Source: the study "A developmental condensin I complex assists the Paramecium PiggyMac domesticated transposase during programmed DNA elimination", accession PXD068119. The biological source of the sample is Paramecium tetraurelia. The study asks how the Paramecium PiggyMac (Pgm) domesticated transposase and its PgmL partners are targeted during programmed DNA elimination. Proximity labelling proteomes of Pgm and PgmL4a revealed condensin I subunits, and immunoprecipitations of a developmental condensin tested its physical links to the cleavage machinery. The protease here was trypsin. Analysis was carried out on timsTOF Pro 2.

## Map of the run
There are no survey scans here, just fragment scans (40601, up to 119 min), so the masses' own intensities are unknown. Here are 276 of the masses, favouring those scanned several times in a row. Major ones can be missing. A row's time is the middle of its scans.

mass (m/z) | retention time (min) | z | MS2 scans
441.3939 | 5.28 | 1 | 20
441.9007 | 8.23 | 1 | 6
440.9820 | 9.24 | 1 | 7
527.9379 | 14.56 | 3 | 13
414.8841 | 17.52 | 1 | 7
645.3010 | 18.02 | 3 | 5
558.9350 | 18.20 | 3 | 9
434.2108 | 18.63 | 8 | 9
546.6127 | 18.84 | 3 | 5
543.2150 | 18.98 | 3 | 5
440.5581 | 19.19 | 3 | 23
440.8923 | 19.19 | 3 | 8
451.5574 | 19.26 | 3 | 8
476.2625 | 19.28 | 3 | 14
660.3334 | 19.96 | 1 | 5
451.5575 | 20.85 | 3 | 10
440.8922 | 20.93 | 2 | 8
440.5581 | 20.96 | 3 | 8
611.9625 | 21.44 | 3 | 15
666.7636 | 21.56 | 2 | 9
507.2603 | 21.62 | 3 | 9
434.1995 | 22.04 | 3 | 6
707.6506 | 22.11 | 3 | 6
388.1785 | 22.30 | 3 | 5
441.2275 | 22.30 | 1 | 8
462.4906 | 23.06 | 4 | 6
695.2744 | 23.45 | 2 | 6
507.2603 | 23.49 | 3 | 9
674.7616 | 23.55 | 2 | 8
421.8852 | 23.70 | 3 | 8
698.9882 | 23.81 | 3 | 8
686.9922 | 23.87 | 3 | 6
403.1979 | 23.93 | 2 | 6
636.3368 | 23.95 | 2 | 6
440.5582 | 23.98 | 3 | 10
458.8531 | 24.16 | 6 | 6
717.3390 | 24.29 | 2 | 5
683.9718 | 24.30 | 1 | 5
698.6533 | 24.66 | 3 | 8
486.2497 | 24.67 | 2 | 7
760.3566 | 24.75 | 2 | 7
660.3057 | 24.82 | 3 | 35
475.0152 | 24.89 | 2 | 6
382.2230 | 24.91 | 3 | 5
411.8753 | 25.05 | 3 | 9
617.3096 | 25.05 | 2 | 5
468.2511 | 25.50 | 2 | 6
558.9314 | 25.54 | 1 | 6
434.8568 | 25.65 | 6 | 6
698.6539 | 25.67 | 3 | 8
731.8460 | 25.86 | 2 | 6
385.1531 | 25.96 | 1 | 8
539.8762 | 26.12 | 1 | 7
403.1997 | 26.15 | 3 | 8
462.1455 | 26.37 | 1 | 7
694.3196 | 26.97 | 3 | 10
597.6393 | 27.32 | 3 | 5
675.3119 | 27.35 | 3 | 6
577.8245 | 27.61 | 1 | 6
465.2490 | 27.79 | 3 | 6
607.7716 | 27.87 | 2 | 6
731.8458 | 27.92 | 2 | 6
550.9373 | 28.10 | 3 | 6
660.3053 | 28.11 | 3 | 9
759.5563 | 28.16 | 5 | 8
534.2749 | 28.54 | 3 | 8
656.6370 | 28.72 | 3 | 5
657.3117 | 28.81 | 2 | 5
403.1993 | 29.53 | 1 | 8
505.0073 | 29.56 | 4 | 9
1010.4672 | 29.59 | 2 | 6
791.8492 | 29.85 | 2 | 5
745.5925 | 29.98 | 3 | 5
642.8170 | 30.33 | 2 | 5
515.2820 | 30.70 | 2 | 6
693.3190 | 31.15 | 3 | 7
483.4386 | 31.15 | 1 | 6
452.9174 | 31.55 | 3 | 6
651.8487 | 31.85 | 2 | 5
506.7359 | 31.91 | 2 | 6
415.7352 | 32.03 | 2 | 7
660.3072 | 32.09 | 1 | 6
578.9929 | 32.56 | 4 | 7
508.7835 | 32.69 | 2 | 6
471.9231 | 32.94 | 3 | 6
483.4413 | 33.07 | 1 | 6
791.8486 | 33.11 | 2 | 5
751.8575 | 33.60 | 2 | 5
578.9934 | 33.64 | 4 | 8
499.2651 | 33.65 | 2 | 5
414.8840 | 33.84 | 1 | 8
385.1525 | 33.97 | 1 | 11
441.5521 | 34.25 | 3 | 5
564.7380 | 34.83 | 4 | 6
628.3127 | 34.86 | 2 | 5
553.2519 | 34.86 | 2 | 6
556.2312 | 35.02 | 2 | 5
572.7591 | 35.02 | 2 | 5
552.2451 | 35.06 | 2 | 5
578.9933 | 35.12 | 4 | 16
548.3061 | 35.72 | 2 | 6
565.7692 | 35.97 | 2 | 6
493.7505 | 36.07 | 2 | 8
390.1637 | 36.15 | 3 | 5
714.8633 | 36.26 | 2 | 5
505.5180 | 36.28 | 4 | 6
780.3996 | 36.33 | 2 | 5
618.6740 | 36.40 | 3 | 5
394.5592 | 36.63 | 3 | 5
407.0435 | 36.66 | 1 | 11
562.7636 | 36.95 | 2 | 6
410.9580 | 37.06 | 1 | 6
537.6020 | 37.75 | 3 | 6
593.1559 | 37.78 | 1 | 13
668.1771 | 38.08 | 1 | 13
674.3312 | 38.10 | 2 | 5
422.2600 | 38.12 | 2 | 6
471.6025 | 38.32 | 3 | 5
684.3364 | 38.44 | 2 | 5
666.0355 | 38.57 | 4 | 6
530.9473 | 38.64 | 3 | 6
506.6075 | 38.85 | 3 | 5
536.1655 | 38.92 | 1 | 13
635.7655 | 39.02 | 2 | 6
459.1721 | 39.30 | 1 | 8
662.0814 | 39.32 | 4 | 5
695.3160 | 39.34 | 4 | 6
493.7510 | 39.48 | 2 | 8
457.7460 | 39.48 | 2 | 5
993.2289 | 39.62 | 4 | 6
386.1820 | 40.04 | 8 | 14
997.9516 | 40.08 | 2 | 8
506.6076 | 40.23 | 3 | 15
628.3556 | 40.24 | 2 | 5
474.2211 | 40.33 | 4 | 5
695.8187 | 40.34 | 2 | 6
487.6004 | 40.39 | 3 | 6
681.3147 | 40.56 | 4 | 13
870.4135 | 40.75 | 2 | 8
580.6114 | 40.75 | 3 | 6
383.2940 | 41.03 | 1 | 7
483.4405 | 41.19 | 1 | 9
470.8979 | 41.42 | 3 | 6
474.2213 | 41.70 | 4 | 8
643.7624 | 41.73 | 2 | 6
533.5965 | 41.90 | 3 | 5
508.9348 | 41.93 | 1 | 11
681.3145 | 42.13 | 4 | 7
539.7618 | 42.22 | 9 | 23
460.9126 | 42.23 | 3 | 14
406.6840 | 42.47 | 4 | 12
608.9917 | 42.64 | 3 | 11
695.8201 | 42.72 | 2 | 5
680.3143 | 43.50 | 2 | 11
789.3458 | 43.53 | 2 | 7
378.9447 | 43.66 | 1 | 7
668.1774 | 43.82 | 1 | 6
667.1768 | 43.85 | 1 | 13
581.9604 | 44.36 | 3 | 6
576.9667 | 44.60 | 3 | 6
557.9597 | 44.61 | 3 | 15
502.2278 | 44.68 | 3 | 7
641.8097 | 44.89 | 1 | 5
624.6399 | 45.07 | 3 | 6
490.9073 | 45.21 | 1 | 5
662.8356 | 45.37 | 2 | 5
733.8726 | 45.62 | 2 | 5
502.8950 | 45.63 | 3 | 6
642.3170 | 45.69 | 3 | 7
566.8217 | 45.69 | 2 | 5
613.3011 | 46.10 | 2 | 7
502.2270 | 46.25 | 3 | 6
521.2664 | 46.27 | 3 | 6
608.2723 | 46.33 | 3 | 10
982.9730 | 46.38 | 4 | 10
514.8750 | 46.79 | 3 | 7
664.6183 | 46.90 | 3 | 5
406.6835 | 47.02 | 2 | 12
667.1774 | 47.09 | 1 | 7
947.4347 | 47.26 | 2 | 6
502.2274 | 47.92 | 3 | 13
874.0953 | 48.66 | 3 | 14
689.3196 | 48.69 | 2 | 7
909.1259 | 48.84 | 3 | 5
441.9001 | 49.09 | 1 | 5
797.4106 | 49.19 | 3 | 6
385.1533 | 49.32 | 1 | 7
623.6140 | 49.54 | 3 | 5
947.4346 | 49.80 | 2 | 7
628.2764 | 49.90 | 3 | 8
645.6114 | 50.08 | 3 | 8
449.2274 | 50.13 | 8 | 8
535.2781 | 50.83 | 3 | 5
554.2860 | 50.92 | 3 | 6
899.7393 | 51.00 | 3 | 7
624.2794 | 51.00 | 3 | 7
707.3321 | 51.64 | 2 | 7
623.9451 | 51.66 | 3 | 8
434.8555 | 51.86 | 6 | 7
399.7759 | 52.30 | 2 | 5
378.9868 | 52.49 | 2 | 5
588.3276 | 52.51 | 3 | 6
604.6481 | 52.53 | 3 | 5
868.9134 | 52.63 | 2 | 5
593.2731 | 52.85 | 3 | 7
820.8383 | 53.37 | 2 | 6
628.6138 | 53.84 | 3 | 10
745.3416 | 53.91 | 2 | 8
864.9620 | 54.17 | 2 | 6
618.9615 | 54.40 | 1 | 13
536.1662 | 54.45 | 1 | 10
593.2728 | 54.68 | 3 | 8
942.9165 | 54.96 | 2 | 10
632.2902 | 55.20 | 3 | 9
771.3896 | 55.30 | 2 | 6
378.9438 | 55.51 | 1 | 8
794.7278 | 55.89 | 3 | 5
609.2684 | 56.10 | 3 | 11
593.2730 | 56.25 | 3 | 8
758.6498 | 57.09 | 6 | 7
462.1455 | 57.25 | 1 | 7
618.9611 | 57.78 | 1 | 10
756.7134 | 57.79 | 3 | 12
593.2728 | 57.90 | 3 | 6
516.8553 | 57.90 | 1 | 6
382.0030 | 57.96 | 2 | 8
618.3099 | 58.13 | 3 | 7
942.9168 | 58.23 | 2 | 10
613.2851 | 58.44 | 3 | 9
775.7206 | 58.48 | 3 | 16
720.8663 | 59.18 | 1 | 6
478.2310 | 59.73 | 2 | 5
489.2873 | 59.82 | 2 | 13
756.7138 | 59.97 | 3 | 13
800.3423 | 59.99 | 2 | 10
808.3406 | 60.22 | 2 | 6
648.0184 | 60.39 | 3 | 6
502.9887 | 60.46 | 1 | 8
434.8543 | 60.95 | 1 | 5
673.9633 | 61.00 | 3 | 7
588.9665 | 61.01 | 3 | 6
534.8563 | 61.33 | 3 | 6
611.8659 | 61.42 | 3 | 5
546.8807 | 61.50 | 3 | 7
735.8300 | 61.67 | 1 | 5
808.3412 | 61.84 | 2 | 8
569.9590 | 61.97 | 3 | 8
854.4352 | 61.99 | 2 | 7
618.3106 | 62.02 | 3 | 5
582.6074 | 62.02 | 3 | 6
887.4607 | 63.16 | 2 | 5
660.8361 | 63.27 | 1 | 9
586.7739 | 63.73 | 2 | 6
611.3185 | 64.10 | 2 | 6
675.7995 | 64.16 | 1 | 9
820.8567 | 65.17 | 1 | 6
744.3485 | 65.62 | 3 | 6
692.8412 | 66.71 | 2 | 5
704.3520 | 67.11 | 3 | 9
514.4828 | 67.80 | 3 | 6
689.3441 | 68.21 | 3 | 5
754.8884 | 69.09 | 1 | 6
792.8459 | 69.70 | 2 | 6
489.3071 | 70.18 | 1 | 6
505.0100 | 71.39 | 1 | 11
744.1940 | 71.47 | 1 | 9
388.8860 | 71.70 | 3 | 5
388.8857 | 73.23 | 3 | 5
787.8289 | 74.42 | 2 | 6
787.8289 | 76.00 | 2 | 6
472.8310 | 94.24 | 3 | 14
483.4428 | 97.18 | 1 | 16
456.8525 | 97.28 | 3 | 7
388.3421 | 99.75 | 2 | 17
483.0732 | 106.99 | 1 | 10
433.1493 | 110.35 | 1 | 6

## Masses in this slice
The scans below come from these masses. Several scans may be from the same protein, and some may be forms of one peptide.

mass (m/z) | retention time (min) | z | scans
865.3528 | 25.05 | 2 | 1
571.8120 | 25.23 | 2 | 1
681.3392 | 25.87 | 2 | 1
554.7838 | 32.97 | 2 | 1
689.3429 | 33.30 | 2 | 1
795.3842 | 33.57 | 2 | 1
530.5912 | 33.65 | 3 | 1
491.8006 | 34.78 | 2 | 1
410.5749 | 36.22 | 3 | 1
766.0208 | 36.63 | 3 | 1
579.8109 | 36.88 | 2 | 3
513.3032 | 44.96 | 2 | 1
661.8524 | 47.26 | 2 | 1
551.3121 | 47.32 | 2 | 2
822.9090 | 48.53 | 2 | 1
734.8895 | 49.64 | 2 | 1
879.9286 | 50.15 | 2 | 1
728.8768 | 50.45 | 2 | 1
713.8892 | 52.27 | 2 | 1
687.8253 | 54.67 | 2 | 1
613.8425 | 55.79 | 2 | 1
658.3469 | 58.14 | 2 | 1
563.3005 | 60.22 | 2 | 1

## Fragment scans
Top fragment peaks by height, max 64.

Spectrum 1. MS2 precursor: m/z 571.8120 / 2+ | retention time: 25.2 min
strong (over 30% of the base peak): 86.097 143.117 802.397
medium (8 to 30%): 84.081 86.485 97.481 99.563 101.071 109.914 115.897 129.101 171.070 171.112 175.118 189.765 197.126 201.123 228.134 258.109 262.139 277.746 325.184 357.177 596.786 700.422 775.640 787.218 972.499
Annotation: 84.08 is immonium K-NH3, 86.10 is immonium L/I, 101.07 is immonium Q, 129.10 is y1-H2O, 143.12 is a2, 171.11 is b2, 228.13 is b3, 262.14 is y2, 357.18 is int. QID, 802.40 is y7, 972.50 is y9
Plausible peptides:
#1 AVGLNQGQIDK [70%]

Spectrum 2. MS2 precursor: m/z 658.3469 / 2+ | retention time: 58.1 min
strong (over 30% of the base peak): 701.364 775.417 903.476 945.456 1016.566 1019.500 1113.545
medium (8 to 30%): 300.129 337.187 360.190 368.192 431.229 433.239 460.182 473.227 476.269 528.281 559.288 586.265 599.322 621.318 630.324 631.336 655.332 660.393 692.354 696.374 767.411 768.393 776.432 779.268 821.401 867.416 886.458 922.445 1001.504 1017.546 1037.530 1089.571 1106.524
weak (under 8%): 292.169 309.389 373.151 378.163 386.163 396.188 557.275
Annotation: 300.13 is b3, 396.19 is b4-NH3, 476.27 is y4, 621.32 is y11-NH3++, 660.39 is y6, 775.42 is y7, 886.46 is y8-NH3, 903.48 is y8, 1016.57 is y9
Plausible peptides:
#1 GNQLQDAIESIK [90%]

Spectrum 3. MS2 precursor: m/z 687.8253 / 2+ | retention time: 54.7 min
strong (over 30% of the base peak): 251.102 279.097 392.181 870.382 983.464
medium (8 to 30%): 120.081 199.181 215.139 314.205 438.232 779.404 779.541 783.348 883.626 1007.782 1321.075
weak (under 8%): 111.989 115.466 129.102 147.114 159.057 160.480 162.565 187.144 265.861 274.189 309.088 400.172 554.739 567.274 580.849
Annotation: 120.08 is immonium F, 129.10 is y1-H2O, 147.11 is y1, 251.10 is a2, 279.10 is b2, 314.21 is int. LIS, 392.18 is b3, 438.23 is y4, 567.27 is y5, 783.35 is y7, 870.38 is y8, 983.46 is y9
Plausible peptides:
#1 DYLISSEESGFK [99%]

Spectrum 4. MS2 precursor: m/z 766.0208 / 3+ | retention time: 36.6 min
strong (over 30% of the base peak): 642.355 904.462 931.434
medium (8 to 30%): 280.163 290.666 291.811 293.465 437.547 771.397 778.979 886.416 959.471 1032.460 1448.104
Annotation: 642.36 is y5, 771.40 is b7, 886.42 is b8, 931.43 is y7, 1032.46 is y8
Plausible peptides:
#1 KTDNAQIDYTNTC(+57.02)EPQLER [90%]

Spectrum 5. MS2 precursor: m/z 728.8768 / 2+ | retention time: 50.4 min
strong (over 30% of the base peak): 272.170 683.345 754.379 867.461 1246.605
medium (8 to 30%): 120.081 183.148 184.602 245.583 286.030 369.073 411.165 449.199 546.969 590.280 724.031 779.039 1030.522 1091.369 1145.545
Annotation: 183.15 is a2, 272.17 is y2, 590.28 is b5, 683.35 is y6, 754.38 is y7, 867.46 is y8, 1030.52 is y9, 1145.55 is y10, 1246.61 is y11
Plausible peptides:
#1 LPTDYLAPNAEPR [99%]

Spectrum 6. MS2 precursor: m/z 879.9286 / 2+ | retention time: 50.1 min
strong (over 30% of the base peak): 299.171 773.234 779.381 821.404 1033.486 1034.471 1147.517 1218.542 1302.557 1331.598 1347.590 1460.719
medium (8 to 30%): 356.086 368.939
Annotation: 299.17 is b3, 821.40 is y7, 1033.49 is y9, 1147.52 is y10, 1218.54 is y11, 1347.59 is y12
Plausible peptides:
#1 NALLEANPDLDSETTR [90%]

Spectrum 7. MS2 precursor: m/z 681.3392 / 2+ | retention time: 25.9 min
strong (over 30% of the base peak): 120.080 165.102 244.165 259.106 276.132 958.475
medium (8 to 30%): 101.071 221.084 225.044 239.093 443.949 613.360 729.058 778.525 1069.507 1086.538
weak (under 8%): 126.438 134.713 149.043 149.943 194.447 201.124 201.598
Annotation: 101.07 is immonium Q, 120.08 is immonium F, 244.17 is y2, 259.11 is b2-NH3, 276.13 is b2, 613.36 is y6, 958.48 is y9, 1069.51 is y10-NH3, 1086.54 is y10
Plausible peptides:
#1 FQQSEEGQALPK [90%]

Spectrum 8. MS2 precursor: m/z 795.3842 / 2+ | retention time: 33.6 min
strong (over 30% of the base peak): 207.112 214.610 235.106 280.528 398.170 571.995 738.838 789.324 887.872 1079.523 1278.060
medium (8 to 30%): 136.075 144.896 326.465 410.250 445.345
Annotation: 136.08 is immonium Y, 207.11 is a2, 235.11 is b2, 398.17 is b3, 1079.52 is y9
Plausible peptides:
#1 SFYIYGRPENESK [90%]

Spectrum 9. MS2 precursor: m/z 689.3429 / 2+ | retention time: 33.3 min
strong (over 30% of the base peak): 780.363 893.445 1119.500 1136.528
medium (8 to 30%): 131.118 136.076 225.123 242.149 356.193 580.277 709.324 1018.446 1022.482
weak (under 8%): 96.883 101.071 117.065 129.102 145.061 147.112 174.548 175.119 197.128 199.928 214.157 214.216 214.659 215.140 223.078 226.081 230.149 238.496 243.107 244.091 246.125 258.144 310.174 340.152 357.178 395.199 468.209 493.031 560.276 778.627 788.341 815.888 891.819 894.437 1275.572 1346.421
Annotation: 101.07 is immonium Q, 136.08 is immonium Y, 175.12 is y1, 214.16 is a2, 225.12 is b2-NH3, 226.08 is int. NE-H2O, 242.15 is b2, 243.11 is int. QN, 244.09 is int. NE, 356.19 is b3, 357.18 is int. NEL, 395.20 is y3, 468.21 is b4-NH3, 580.28 is y5, 709.32 is y6, 780.36 is y7, 893.45 is y8, 894.44 is b8-H2O, 1022.48 is y9, 1119.50 is y10-NH3, 1136.53 is y10
Plausible peptides:
#1 LQNELAENAGYR [99%]

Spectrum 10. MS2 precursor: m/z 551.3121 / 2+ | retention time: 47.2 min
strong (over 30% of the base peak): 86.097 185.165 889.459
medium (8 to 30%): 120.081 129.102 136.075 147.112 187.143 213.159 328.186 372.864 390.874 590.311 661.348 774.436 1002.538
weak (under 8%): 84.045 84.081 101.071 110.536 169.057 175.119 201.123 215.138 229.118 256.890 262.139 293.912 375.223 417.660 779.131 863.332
Annotation: 84.05 is immonium Q-NH3, 84.08 is immonium K-NH3, 86.10 is immonium L/I, 101.07 is immonium Q, 129.10 is y1-H2O, 147.11 is y1, 185.17 is a2, 201.12 is int. ID-CO, 213.16 is b2, 229.12 is int. ID, 262.14 is y2, 328.19 is b3, 375.22 is y3, 590.31 is y5, 661.35 is y6, 774.44 is y7, 889.46 is y8, 1002.54 is y9
Plausible peptides:
#1 VIDLASQIDK [99%]

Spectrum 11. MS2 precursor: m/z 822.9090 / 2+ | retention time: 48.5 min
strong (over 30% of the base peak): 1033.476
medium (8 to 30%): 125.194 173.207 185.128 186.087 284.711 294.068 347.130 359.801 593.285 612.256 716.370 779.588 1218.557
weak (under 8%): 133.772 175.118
Relative to scan 6, the neutral mass is about 114.04 Da lighter. The peaks in common include scan 6's y9 and y11. Shifted by that mass: that scan's b3 to 185.13 (b2 here).
Annotation: 175.12 is y1, 185.13 is b2, 186.09 is int. AN, 593.29 is y5, 1033.48 is y9, 1218.56 is y11
Plausible peptides:
#1 ALLEANPDLDSETTR [90%]

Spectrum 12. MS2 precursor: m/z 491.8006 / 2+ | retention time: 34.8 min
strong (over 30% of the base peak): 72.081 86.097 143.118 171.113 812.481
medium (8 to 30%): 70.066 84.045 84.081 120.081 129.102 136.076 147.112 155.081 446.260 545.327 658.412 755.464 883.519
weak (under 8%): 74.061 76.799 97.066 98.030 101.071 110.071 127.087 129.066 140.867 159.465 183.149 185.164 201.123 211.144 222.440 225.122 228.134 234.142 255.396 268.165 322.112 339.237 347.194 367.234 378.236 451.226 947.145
Annotation: 70.07 is immonium P, 72.08 is immonium V, 84.05 is immonium E-H2O, 84.08 is immonium K-NH3, 86.10 is immonium L/I, 101.07 is int. AG-CO, 127.09 is int. GP-CO, 129.07 is int. AG, 129.10 is y1-H2O, 143.12 is a2, 147.11 is y1, 155.08 is int. GP, 171.11 is b2, 183.15 is int. PL-CO, 211.14 is int. PL, 228.13 is b3, 268.17 is int. GPL, 347.19 is y3, 367.23 is int. GPLV, 378.24 is y7++, 446.26 is y4, 545.33 is y5, 658.41 is y6, 755.46 is y7, 812.48 is y8, 883.52 is y9
Plausible peptides:
#1 VAGPLVVAEK [99%]

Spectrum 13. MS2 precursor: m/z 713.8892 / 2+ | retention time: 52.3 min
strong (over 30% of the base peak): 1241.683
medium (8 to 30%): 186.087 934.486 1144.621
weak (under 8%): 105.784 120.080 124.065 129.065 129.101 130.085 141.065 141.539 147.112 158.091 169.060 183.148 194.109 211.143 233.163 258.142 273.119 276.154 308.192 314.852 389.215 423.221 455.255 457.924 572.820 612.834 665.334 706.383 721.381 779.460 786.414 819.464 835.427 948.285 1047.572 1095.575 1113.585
Annotation: 120.08 is immonium F, 129.10 is y1-H2O, 130.09 is y1-NH3, 147.11 is y1, 158.09 is a2, 169.06 is b2-NH3, 183.15 is int. PI-CO, 186.09 is b2, 211.14 is int. PI, 258.14 is y2-H2O, 276.15 is y2, 308.19 is int. PPI, 389.22 is int. QLF, 423.22 is y3, 572.82 is y10++, 612.83 is y11-NH3++, 706.38 is b7, 721.38 is y6, 835.43 is y7, 934.49 is y8, 1047.57 is y9, 1144.62 is y10, 1241.68 is y11
Plausible peptides:
#1 GQPPIVNGQLFEK [99%]

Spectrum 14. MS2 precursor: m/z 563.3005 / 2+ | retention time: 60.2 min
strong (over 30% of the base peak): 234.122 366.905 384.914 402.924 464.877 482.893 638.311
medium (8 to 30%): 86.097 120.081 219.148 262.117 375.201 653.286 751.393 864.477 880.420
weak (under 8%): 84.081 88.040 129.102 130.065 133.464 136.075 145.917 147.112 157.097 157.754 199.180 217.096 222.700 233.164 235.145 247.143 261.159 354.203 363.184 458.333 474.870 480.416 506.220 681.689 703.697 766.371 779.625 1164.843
Annotation: 84.08 is immonium K-NH3, 86.10 is immonium L/I, 120.08 is immonium F, 129.10 is y1-H2O, 147.11 is y1, 234.12 is a2, 262.12 is b2, 363.18 is y3, 375.20 is b3, 638.31 is y5, 751.39 is y6, 864.48 is y7
Plausible peptides:
#1 NFLIFQSEK [98%]

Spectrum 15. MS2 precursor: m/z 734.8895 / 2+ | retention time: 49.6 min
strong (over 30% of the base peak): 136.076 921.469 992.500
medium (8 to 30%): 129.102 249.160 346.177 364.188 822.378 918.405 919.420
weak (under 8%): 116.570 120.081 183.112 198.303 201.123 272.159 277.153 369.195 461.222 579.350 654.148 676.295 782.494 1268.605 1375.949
Annotation: 129.10 is y1-H2O, 136.08 is immonium Y, 183.11 is b2-H2O, 201.12 is b2, 249.16 is int. YI-CO, 277.15 is int. YI, 346.18 is b3-H2O, 364.19 is b3, 921.47 is y8, 992.50 is y9
Plausible peptides:
#1 VTYIAPEGNYTLK [90%]

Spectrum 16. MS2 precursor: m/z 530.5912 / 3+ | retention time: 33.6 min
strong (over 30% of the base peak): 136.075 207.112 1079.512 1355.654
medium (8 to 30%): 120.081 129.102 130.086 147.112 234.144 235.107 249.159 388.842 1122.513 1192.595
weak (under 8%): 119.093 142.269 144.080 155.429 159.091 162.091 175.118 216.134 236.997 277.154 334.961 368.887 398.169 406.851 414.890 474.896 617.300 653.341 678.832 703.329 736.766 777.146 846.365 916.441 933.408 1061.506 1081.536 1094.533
The same neutral mass as scan 8, in a different charge state and at about the same time. Recurring here: that scan's b2, b3 and y9.
Annotation: 120.08 is immonium F, 129.10 is y1-H2O, 130.09 is y1-NH3, 136.08 is immonium Y, 147.11 is y1, 207.11 is a2, 216.13 is y2-H2O, 234.14 is y2, 235.11 is b2, 249.16 is int. YI-CO, 277.15 is int. YI, 398.17 is b3, 703.33 is y6, 916.44 is y8, 1061.51 is y9-H2O, 1079.51 is y9, 1192.60 is y10, 1355.65 is y11
Plausible peptides:
#1 SFYIYGRPENESK [99%]

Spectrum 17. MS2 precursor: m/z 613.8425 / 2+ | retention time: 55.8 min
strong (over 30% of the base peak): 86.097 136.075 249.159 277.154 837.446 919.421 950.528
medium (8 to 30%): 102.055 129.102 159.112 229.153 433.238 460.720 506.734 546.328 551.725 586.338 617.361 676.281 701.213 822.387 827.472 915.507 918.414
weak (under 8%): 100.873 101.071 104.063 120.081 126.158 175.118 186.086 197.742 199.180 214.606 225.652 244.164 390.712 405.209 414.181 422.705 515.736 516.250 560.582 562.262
Annotation: 86.10 is immonium L/I, 129.10 is y1-H2O, 136.08 is immonium Y, 186.09 is int. NA, 249.16 is a2, 277.15 is b2, 390.71 is y7++, 433.24 is y4, 546.33 is y5, 617.36 is y6, 837.45 is y8, 950.53 is y9
Plausible peptides:
#1 YLIGYALTNAK [99%]

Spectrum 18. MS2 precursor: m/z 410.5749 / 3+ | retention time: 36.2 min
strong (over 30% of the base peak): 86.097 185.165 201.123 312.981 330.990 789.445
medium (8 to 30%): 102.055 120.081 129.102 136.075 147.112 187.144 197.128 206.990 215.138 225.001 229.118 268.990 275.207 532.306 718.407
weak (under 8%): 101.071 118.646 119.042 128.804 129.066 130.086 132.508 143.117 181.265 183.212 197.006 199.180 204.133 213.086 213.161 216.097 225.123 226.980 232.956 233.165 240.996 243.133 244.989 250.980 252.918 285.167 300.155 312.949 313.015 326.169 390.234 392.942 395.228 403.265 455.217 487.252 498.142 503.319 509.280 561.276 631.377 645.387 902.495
Relative to scan 10, the neutral mass is about 128.09 Da heavier. Shared peaks include scan 10's b2 and y1. Moved by the same mass: scan 10's y2 to 390.23 (y3 here), y3 to 503.32 (y4 here), y5 to 718.41 (y6 here), y6 to 789.45 (y7 here).
Annotation: 86.10 is immonium L/I, 101.07 is immonium Q, 129.10 is y1-H2O, 130.09 is y1-NH3, 147.11 is y1, 185.17 is a2, 213.16 is b2, 275.21 is y2, 300.16 is int. DLA, 390.23 is y3, 395.23 is y7++, 503.32 is y4, 509.28 is y9++, 631.38 is y5, 718.41 is y6, 789.45 is y7
Plausible peptides:
#1 VIDLASQIDKK [99%]

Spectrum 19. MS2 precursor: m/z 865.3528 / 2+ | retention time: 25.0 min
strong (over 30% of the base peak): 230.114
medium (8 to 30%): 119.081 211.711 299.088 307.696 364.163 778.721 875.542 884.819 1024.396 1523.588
Annotation: 230.11 is b2, 364.16 is y3, 1024.40 is y8
Plausible peptides:
#1 TQYANQSSC(+57.02)YYC(+57.02)GK [60%]

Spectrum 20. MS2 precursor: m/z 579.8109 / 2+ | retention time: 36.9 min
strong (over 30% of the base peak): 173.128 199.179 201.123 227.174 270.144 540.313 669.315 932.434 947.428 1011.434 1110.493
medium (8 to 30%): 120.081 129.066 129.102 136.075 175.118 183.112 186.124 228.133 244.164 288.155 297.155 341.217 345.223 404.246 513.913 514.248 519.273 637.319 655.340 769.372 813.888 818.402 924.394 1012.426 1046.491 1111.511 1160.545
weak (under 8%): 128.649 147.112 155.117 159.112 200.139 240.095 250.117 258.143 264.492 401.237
Annotation: 129.10 is y1-H2O, 136.08 is immonium Y, 147.11 is y1, 199.18 is a2, 227.17 is b2, 244.16 is y2, 297.16 is int. PAQ, 341.22 is b3, 540.31 is y5, 637.32 is y6-H2O, 655.34 is y6, 818.40 is y7, 932.43 is y8
Plausible peptides:
#1 LLNYDPAQPK [99%]
Probable second peptide in the scan: ISSLLNVSM(+15.99)EEDKEK [z=3] - 201.12 is b2, 288.16 is b3, 401.24 is b4, 404.25 is y3, 519.27 is y4, 924.39 is y7, 1110.49 is y9

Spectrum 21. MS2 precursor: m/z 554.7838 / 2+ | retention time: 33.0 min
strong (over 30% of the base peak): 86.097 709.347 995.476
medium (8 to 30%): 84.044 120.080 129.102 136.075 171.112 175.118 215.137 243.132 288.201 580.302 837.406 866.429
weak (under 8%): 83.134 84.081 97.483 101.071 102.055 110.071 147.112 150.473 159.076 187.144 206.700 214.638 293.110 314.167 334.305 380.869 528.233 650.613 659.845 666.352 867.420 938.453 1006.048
Annotation: 84.04 is immonium E-H2O, 86.10 is immonium L/I, 101.07 is immonium Q, 102.06 is immonium E, 136.08 is immonium Y, 159.08 is int. GT, 171.11 is b2, 175.12 is y1, 215.14 is int. EL-CO, 243.13 is int. EL, 288.20 is y2, 293.11 is int. EY, 580.30 is y4, 709.35 is y5, 837.41 is y6, 938.45 is y7, 995.48 is y8
Plausible peptides:
#1 IGTQEYELR [99%]

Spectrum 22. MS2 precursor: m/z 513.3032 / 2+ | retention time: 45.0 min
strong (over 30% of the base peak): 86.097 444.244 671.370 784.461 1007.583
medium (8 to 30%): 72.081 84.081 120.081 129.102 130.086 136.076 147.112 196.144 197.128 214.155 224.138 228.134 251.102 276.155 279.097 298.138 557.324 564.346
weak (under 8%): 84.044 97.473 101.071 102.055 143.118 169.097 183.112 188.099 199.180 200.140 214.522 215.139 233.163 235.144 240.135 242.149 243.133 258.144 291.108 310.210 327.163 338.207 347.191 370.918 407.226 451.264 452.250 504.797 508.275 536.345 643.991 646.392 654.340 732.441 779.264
Annotation: 84.04 is immonium E-H2O, 84.08 is immonium K-NH3, 86.10 is immonium L/I, 101.07 is a1, 102.06 is immonium E, 129.10 is y1-H2O, 130.09 is y1-NH3, 147.11 is y1, 169.10 is int. PA, 200.14 is int. IN-CO, 214.16 is a2, 224.14 is b2-H2O, 228.13 is int. IN, 242.15 is b2, 258.14 is y2-H2O, 276.16 is y2, 298.14 is int. PAE, 338.21 is b3-NH3, 347.19 is y3, 444.24 is y4, 451.26 is b4-H2O, 452.25 is b4-NH3, 557.32 is y5, 564.35 is b5-H2O, 654.34 is y6-NH3, 671.37 is y6, 732.44 is b7-H2O, 784.46 is y7
Plausible peptides:
#1 QLINLPAEK [99%]

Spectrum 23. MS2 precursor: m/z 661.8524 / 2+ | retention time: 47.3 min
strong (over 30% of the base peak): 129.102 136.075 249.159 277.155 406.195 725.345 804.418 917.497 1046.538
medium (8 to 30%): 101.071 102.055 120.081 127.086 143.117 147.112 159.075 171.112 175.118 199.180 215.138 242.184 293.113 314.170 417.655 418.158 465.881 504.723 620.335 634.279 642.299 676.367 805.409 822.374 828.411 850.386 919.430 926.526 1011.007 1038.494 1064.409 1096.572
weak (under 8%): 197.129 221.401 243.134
Annotation: 102.06 is immonium E, 136.08 is immonium Y, 143.12 is int. IG-CO, 159.08 is int. GT, 171.11 is int. IG, 175.12 is y1, 215.14 is int. EI-CO, 243.13 is int. EI, 249.16 is a2, 277.16 is b2, 293.11 is int. YE, 406.20 is b3, 676.37 is y6, 804.42 is y8, 805.41 is b8, 917.50 is y9, 1046.54 is y10
Plausible peptides:
#1 LYEIGAGTTEIR [98%]

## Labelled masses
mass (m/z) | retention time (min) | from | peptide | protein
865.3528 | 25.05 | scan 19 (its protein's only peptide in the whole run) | TQYANQSSC(+57.02)YYC(+57.02)GK (uncertain) | RING-type domain-containing protein (A0DNI6), if the peptide is right (rests on one peptide)
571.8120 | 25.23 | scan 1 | AVGLNQGQIDK (uncertain) | non-specific serine/threonine protein kinase (A0CUV5), if the peptide is right
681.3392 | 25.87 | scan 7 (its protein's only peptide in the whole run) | FQQSEEGQALPK | TM2 domain-containing protein (A0E4J6) (rests on one peptide)
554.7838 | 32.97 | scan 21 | IGTQEYELR | Uncharacterized protein (A0BKI3)
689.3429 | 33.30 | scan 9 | LQNELAENAGYR | Uncharacterized protein (A0BKI3)
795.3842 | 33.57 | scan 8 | SFYIYGRPENESK | Uncharacterized protein (A0BKI3)
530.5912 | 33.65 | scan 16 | SFYIYGRPENESK | Uncharacterized protein (A0BKI3)
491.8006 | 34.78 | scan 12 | VAGPLVVAEK | vhaA3
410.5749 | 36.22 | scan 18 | VIDLASQIDKK | Uncharacterized protein (A0BKI3)
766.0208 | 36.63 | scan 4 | KTDNAQIDYTNTC(+57.02)EPQLER | Uncharacterized protein (A0BKI3)
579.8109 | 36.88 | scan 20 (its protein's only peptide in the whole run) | LLNYDPAQPK | Myb-like domain-containing protein (A0CMD8) (rests on one peptide)
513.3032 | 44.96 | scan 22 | QLINLPAEK | Uncharacterized protein (A0BKI3)
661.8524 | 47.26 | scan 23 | LYEIGAGTTEIR | Isovaleryl-CoA dehydrogenase, mitochondrial (A0D7Z7)
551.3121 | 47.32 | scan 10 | VIDLASQIDK | Uncharacterized protein (A0BKI3)
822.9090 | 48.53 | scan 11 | ALLEANPDLDSETTR | Uncharacterized protein (A0DR23)
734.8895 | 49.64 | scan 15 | VTYIAPEGNYTLK | a variant or close relative of vhaA3
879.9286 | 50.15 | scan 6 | NALLEANPDLDSETTR | Uncharacterized protein (A0DR23)
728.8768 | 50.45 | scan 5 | LPTDYLAPNAEPR | Uncharacterized protein (A0DR23)
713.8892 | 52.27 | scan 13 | GQPPIVNGQLFEK | Nuclear migration protein nudC (A0D6D7)
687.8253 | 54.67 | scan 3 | DYLISSEESGFK | Uncharacterized protein (A0BKI3)
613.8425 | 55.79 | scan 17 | YLIGYALTNAK | Uncharacterized protein (A0BKI3)
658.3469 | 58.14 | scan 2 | GNQLQDAIESIK | Uncharacterized protein (A0BKI3)
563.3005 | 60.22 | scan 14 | NFLIFQSEK | Nuclear migration protein nudC (A0D6D7)

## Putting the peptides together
- Scans 2, 3, 4, 8, 9, 10, 16, 17, 18, 21 and 22: 10 peptides of Uncharacterized protein (GSPATT00029681001, A0BKI3). These scans cover residues 6-14, 62-70, 115-126, 260-270, 289-301, 324-335, 512-530, 573-584 and 691-701 of its 723 residues.
- Scans 5, 6 and 11: 3 peptides of Uncharacterized protein (GSPATT00002891001, A0DR23). These scans cover residues 161-173 and 310-325 of its 457 residues.
- Scans 12 and 15: 2 peptides of H(+)-transporting two-sector ATPase (vhaA3, Q4UJ84) or of its close relatives.
- Scans 13 and 14: 2 peptides of Nuclear migration protein nudC (GSPATT00001645001, A0D6D7). These scans cover residues 56-64 and 228-240 of its 354 residues.